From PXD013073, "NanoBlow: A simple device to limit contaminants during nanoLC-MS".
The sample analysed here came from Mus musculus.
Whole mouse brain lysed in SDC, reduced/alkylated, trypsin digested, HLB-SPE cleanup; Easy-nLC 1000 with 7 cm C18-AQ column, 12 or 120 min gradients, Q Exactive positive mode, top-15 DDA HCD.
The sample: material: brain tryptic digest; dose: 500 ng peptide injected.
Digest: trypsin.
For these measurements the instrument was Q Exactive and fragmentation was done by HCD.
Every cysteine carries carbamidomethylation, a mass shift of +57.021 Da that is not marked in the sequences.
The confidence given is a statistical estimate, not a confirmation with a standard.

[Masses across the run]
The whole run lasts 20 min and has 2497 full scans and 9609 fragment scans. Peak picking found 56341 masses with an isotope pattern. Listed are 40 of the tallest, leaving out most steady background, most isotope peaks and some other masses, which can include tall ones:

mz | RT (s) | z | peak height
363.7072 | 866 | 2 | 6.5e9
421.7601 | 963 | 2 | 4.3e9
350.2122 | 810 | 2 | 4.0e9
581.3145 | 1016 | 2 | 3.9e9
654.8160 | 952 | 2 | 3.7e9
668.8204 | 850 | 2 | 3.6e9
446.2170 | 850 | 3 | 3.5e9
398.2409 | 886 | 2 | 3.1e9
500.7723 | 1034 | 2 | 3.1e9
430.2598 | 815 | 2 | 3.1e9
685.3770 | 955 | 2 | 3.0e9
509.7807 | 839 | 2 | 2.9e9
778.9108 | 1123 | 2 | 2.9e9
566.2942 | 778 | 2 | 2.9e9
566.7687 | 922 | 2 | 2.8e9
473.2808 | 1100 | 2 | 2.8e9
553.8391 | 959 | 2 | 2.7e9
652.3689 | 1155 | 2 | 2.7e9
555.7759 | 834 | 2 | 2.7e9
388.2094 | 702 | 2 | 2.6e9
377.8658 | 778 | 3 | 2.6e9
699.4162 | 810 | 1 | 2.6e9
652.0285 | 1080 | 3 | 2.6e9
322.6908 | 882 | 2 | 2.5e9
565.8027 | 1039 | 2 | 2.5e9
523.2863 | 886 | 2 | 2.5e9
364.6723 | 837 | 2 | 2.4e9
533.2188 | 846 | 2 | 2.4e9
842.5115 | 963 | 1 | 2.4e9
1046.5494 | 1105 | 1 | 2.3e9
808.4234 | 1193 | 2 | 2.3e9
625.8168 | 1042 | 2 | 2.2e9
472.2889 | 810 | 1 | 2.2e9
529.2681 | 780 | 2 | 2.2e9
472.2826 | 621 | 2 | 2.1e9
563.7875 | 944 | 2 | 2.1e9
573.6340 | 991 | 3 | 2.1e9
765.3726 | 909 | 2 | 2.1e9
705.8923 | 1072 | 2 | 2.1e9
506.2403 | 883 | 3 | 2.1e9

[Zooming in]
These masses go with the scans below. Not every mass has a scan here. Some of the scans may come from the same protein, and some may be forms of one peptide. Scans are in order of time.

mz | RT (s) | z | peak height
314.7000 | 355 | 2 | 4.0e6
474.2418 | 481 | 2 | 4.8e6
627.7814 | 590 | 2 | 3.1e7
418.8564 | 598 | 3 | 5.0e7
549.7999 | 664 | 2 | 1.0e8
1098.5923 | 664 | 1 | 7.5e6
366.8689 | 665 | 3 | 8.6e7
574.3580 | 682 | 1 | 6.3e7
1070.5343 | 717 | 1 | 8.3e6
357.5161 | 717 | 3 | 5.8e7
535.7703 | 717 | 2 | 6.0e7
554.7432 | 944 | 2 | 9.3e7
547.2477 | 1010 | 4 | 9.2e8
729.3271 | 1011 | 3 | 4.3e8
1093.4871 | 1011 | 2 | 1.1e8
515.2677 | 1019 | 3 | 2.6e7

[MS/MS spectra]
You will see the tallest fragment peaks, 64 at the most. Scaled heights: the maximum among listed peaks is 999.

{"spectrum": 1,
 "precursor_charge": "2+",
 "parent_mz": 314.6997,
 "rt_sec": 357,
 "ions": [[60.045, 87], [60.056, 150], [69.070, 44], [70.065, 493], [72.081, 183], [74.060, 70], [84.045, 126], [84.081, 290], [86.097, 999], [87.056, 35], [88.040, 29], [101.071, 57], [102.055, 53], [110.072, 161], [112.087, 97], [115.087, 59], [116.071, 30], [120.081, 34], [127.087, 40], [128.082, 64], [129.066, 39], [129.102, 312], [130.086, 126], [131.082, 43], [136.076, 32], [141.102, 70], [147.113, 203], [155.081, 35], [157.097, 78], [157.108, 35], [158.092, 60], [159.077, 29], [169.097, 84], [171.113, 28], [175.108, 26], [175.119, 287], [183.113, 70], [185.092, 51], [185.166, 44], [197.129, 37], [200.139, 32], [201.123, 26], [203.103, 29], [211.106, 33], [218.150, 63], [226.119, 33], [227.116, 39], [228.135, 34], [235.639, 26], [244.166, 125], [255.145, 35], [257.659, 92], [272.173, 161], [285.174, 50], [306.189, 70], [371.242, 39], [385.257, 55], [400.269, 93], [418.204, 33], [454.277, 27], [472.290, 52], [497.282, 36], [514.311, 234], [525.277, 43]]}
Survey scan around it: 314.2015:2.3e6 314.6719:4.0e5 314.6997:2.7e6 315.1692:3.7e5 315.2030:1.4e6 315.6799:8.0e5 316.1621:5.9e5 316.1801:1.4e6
Best candidate: unidentified

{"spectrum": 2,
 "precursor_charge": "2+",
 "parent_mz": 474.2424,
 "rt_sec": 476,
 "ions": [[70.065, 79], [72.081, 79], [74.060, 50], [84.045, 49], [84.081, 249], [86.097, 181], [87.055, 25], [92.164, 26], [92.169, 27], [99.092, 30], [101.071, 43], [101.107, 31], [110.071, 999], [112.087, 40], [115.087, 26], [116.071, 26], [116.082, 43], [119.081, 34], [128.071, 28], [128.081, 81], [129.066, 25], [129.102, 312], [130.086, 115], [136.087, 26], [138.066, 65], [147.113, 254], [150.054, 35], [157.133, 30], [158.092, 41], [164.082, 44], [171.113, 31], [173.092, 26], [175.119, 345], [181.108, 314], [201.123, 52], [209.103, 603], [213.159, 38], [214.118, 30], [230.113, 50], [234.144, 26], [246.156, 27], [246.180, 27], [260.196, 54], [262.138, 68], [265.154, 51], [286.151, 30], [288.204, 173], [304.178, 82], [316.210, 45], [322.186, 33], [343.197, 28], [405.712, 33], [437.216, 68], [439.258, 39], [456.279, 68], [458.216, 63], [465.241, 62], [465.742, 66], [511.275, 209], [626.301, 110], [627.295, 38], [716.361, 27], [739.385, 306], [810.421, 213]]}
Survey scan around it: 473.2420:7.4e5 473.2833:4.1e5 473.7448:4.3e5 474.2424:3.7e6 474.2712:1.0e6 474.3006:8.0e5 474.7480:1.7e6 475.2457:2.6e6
Best candidate: HALDAHQR, probability 90%
Source protein: V-type proton ATPase subunit F (Atp6v1f, Q9D1K2)
Peaks accounted for: 110.071 immonium H, 209.103 b2, 175.119 y1, 181.108 a2, 739.385 y6, 810.421 y7, 511.275 y4, 86.097 immonium L/I, 626.301 y5, 304.178 b3-H2O, 437.216 b4, 465.742 parent-H2O(2+) 13C, 465.241 parent-H2O(2+), 84.045 immonium Q-NH3, 101.071 immonium Q, 158.092 y1-NH3, 112.087 immonium R-NH3, 627.295 b6-H2O, 405.712 y7(2+), 322.186 b3, 286.151 y2-NH3

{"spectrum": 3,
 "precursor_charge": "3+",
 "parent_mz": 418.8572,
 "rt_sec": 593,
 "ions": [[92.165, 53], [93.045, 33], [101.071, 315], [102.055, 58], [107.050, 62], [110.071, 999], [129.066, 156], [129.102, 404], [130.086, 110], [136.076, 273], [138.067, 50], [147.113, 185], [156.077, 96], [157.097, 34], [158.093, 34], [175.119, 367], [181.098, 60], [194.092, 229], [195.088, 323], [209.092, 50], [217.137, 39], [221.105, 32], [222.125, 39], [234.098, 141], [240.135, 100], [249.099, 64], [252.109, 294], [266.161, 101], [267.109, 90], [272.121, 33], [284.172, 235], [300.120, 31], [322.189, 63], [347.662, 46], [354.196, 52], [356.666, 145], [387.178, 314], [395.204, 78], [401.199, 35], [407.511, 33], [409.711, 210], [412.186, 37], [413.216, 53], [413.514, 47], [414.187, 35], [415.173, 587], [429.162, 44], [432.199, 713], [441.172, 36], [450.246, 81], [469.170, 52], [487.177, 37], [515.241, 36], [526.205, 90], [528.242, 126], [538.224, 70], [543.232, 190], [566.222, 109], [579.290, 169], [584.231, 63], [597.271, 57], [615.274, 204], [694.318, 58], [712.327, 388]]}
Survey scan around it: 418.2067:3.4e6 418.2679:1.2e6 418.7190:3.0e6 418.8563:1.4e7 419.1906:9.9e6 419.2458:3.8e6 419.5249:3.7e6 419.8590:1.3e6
Best candidate: HGGYQPSDEHK, probability 99%
Source protein: Creatine kinase B-type (Ckb, Q04447)
Peaks accounted for: 110.071 immonium H, 415.173 b4, 129.102 y1-H2O, 712.327 y6, 195.088 b2, 101.071 immonium Q, 387.178 a4, 252.109 b3, 136.076 immonium Y, 284.172 y2, 615.274 y5, 543.232 b5, 147.113 y1, 356.666 y6(2+), 234.098 b3-H2O, 528.242 y4, 130.086 y1-NH3, 566.222 int. PSDEH, 266.161 y2-H2O, 526.205 b5-NH3, 267.109 int. EH, 395.204 y3-H2O, 249.099 int. EH-H2O, 694.318 y6-H2O, 102.055 immonium E, 413.216 y3, 469.170 int. SDEH, 347.662 y6-H2O(2+), 429.162 int. PSDE, 412.186 y7-NH3(2+), 272.121 b5(2+), 300.120 int. PSD

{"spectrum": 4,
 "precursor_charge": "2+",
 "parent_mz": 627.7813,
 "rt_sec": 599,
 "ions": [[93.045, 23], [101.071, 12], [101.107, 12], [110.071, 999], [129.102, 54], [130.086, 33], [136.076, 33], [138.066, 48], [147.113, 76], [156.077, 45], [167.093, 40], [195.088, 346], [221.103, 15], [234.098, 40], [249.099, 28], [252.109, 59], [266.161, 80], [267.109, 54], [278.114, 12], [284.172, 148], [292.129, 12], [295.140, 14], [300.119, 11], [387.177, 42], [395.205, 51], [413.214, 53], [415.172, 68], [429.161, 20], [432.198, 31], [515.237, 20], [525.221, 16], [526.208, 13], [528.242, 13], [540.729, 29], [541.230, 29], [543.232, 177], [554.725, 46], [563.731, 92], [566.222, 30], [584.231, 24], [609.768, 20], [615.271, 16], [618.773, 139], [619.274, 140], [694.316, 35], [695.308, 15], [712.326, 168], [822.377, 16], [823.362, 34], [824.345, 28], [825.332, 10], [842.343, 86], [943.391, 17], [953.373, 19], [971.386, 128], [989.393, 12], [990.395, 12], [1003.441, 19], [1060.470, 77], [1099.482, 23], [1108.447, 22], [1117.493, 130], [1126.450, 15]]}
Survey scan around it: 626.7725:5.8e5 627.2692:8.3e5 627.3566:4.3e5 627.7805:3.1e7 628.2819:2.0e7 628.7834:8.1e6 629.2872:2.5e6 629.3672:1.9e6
The same neutral mass as scan 3, in a different charge state and at about the same time. Recurring here: that scan's b4, b5, y1, y2, y3, y4, y5 and y6.
Best candidate: HGGYQPSDEHK, probability 99%
Source protein: Creatine kinase B-type (Ckb, Q04447)
Peaks accounted for: 110.071 immonium H, 195.088 b2, 543.232 b5, 712.326 y6, 284.172 y2, 619.274 parent-H2O(2+) 13C, 618.773 parent-H2O(2+), 1117.493 y10, 971.386 b9, 842.343 b8, 266.161 y2-H2O, 1060.470 y9, 147.113 y1, 415.172 b4, 252.109 b3, 129.102 y1-H2O, 267.109 int. EH, 413.214 y3, 395.205 y3-H2O, 554.725 b10(2+), 387.177 a4, 167.093 a2, 234.098 b3-H2O, 694.316 y6-H2O, 823.362 y7-NH3, 136.076 immonium Y, 130.086 y1-NH3, 566.222 int. PSDEH, 249.099 int. EH-H2O, 1099.482 y10-H2O, 1108.447 b10, 429.161 int. PSDE, 515.237 a5, 1003.441 y8, 953.373 b9-H2O, 943.391 a9, 822.377 y7-H2O, 525.221 b5-H2O, 615.271 y5, 526.208 b5-NH3, 528.242 y4, 292.129 int. YQ, 101.107 immonium K, 101.071 immonium Q, 278.114 int. GGY, 300.119 int. PSD

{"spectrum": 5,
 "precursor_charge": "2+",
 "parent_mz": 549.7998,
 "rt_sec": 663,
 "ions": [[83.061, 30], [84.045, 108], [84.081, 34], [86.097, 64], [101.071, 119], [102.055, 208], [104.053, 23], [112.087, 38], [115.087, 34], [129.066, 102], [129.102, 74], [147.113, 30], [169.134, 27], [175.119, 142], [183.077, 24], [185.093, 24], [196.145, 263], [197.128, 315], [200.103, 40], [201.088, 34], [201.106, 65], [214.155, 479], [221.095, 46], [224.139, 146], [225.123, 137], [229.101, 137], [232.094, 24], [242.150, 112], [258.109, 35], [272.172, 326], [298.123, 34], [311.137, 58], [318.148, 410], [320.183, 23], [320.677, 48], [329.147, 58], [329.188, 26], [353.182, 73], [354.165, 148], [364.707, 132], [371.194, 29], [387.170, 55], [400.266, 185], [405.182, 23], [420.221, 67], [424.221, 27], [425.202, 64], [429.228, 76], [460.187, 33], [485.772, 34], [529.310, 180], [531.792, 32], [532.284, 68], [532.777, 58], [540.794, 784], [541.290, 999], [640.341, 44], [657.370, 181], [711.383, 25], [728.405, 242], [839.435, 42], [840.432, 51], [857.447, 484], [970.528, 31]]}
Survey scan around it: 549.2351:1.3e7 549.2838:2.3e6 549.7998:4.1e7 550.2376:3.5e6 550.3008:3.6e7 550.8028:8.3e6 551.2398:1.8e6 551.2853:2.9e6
Best candidate: QIEAQEKPR, probability 99%
Source protein: Spectrin beta chain, non-erythrocytic 1 (Sptbn1, Q62261)
Peaks accounted for: 541.290 parent-NH3(2+), 540.794 parent-H2O(2+), 857.447 y7, 214.155 a2, 272.172 y2, 728.405 y6, 102.055 immonium E, 400.266 y3, 657.370 y5, 529.310 y4, 354.165 b3-NH3, 224.139 b2-H2O, 175.119 y1, 225.123 b2-NH3, 364.707 y6(2+), 101.071 a1, 242.150 b2, 84.045 immonium E-H2O, 429.228 y7(2+), 353.182 b3-H2O, 420.221 y7-H2O(2+), 86.097 immonium L/I, 425.202 b4-NH3, 329.147 int. EAQ, 311.137 int. EAQ-H2O, 320.677 y5-NH3(2+), 640.341 y5-NH3, 839.435 y7-H2O, 200.103 int. AQ, 112.087 immonium R-NH3, 258.109 int. QE, 485.772 y8(2+), 201.088 int. EA, 84.081 immonium K-NH3, 970.528 y8, 371.194 b3, 424.221 b4-H2O, 329.188 y5(2+), 711.383 y6-NH3, 183.077 int. EA-H2O, 320.183 y5-H2O(2+)

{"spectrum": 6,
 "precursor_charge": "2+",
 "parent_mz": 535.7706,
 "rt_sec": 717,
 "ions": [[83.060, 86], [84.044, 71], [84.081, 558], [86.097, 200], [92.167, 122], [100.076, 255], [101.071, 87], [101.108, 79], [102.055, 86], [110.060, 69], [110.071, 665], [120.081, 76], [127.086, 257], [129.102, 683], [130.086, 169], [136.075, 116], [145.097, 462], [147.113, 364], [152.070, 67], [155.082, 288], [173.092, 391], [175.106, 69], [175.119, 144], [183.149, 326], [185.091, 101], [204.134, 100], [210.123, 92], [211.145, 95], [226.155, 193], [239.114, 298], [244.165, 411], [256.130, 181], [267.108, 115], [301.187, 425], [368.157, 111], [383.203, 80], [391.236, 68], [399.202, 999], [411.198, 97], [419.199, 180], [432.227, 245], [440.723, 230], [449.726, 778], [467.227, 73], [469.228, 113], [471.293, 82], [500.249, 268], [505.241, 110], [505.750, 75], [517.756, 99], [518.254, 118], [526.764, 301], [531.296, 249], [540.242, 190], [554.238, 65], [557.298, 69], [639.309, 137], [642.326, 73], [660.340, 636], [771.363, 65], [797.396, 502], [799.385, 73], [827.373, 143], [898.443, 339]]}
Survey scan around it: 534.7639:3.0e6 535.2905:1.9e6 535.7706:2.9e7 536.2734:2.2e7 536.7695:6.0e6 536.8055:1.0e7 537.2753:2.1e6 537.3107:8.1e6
Best candidate: ATTHEVMGPK, probability 99%
Source protein: Clathrin coat assembly protein AP180 (Snap91, Q61548)
Peaks accounted for: 399.202 y7(2+), 449.726 y8(2+), 129.102 y1-H2O, 110.071 immonium H, 660.340 y6, 84.081 immonium K-NH3, 797.396 y7, 145.097 a2, 301.187 y3, 244.165 y2, 173.092 b2, 147.113 y1, 898.443 y8, 526.764 parent-H2O(2+), 239.114 int. TH, 155.082 b2-H2O, 500.249 y9(2+), 531.296 y5, 432.227 y4, 440.723 y8-H2O(2+), 226.155 y2-H2O, 540.242 b5, 256.130 b3-H2O, 130.086 y1-NH3, 827.373 b8, 639.309 b6, 267.108 int. HE, 368.157 int. THE, 411.198 b4, 102.055 immonium E, 383.203 a4, 101.108 immonium K, 467.227 int. THEV, 642.326 y6-H2O, 84.044 immonium E-H2O

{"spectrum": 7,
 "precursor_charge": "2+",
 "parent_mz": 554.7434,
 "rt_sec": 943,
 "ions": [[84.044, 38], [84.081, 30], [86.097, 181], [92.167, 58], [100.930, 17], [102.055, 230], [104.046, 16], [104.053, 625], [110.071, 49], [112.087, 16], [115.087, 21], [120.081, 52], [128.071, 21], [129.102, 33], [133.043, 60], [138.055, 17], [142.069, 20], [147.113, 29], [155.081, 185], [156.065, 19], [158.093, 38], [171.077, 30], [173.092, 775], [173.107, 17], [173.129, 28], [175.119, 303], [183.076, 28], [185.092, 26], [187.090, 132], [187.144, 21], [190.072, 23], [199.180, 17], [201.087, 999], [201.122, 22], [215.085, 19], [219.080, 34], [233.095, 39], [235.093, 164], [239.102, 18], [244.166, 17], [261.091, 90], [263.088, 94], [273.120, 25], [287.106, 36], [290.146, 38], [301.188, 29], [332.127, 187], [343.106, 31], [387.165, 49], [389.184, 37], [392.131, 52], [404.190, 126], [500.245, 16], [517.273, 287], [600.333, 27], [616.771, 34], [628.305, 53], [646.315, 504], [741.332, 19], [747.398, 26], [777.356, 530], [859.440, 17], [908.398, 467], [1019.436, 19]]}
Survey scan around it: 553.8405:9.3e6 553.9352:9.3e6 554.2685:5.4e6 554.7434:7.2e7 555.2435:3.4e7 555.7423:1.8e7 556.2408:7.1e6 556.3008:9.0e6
Best candidate: AEMMELNDR, probability 99%
Source protein: Glial fibrillary acidic protein (Gfap, P03995)
Peaks accounted for: 201.087 b2, 173.092 a2, 104.053 immonium M, 777.356 y6, 646.315 y5, 908.398 y7, 175.119 y1, 517.273 y4, 102.055 immonium E, 332.127 b3, 86.097 immonium L/I, 235.093 int. MM-CO, 404.190 y3, 263.088 int. MM, 261.091 int. EM, 628.305 y5-H2O, 392.131 int. EMM, 387.165 y3-NH3, 233.095 int. EM-CO, 290.146 y2, 158.093 y1-NH3, 84.044 immonium E-H2O, 389.184 y6(2+), 183.076 b2-H2O, 273.120 y2-NH3, 1019.436 y8-H2O, 112.087 immonium R-NH3, 500.245 y4-NH3

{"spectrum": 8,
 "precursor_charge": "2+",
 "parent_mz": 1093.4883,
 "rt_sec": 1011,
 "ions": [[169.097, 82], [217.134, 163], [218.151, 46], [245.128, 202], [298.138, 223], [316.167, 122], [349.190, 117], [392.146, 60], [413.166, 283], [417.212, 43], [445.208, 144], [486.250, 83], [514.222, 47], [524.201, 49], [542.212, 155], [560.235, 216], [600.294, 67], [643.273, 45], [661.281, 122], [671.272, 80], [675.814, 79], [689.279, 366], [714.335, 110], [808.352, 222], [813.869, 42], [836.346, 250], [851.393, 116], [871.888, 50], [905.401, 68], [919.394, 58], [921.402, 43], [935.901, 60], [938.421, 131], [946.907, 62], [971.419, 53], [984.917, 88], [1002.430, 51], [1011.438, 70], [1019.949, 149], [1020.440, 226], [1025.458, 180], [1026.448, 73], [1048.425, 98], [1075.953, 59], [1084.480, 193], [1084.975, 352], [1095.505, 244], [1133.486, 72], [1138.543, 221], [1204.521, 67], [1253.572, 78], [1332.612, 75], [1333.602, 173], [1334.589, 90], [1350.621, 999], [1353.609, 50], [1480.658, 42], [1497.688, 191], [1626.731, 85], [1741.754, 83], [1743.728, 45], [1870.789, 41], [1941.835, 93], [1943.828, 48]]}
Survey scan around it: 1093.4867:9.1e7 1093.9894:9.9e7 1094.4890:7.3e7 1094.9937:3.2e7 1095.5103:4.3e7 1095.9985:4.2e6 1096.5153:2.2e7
Best candidate: FPAEDEFPDLSSHNNHMAK, probability 99%
Source protein: Creatine kinase B-type (Ckb, Q04447)
Peaks accounted for: 1350.621 y12, 689.279 b6, 1084.975 parent-NH3(2+), 413.166 int. PAED, 836.346 b7, 1020.440 b18(2+), 298.138 int. PAE, 808.352 a7, 1138.543 y10, 560.235 b5, 245.128 b2, 1084.480 parent-H2O(2+), 1497.688 y13, 1025.458 y9, 1333.602 y12-NH3, 217.134 a2, 542.212 int. PAEDE, 1019.949 y18(2+), 445.208 b4, 938.421 y8, 661.281 a6, 316.167 b3, 349.190 y3, 851.393 y7, 714.335 y6, 1048.425 b9, 1941.835 y17, 984.917 b17(2+), 1626.731 y14, 486.250 y4, 1741.754 y15, 169.097 int. PA, 671.272 b6-H2O, 675.814 y12(2+), 1253.572 y11, 1332.612 y12-H2O, 600.294 y5, 392.146 int. DEF, 935.901 y16(2+), 919.394 b16(2+), 971.419 y17(2+), 218.151 y2, 417.212 a4, 921.402 y8-NH3, 1480.658 y13-NH3, 813.869 y14(2+), 1870.789 y16

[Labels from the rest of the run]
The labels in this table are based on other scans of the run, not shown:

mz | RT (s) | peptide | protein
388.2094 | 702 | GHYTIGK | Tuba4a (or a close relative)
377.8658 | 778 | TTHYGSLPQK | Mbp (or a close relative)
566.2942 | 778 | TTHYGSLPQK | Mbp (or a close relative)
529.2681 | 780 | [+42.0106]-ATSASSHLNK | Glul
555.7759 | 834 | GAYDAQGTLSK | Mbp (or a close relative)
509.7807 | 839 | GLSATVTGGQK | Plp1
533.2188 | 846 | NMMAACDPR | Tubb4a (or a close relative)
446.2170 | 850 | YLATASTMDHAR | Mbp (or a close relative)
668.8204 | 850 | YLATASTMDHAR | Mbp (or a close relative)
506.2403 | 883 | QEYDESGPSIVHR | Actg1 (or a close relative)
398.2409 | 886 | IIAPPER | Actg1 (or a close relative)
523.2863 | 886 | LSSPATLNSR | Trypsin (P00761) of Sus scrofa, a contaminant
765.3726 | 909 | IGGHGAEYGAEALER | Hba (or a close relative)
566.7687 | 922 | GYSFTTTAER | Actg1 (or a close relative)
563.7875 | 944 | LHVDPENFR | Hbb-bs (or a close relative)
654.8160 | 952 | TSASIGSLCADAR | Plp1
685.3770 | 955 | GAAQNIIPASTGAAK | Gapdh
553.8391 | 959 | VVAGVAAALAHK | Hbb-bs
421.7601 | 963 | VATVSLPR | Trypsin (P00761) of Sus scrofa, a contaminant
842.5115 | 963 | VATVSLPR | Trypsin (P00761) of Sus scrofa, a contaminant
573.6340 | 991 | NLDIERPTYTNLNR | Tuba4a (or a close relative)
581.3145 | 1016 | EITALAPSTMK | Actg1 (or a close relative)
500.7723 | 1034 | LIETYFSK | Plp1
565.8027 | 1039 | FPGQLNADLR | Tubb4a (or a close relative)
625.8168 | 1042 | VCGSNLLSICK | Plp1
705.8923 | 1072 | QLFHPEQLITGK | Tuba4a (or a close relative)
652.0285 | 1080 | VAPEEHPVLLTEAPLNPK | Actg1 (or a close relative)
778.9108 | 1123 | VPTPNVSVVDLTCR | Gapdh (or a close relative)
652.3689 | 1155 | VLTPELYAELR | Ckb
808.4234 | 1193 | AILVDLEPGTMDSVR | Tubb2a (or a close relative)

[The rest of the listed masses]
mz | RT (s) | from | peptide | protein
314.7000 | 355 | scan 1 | unlabelled | -
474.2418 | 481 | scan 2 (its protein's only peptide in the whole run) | HALDAHQR | Atp6v1f (rests on one peptide)
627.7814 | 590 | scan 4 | HGGYQPSDEHK | Ckb
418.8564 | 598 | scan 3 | HGGYQPSDEHK | Ckb
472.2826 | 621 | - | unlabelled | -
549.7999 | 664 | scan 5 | QIEAQEKPR | Sptbn1
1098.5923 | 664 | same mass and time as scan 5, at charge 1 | QIEAQEKPR | Sptbn1
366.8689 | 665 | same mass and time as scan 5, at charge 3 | QIEAQEKPR | Sptbn1
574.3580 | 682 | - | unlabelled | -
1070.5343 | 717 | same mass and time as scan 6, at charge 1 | ATTHEVMGPK | Snap91
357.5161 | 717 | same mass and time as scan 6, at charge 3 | ATTHEVMGPK | Snap91
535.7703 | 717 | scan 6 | ATTHEVMGPK | Snap91
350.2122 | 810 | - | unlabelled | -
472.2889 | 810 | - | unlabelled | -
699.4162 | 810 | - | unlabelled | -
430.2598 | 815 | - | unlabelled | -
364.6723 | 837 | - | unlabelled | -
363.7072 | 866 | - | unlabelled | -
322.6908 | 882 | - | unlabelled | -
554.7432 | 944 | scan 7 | AEMMELNDR | Gfap
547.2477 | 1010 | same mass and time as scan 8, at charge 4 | FPAEDEFPDLSSHNNHMAK | Ckb
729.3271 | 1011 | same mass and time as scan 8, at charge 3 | FPAEDEFPDLSSHNNHMAK | Ckb
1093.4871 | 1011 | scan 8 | FPAEDEFPDLSSHNNHMAK | Ckb
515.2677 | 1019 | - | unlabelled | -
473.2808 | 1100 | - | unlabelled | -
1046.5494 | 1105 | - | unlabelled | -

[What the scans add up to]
- Scans 3, 4 and 8: 2 peptides of Creatine kinase B-type (Ckb, Q04447). These scans cover residues 14-32 and 97-107 of its 381 residues.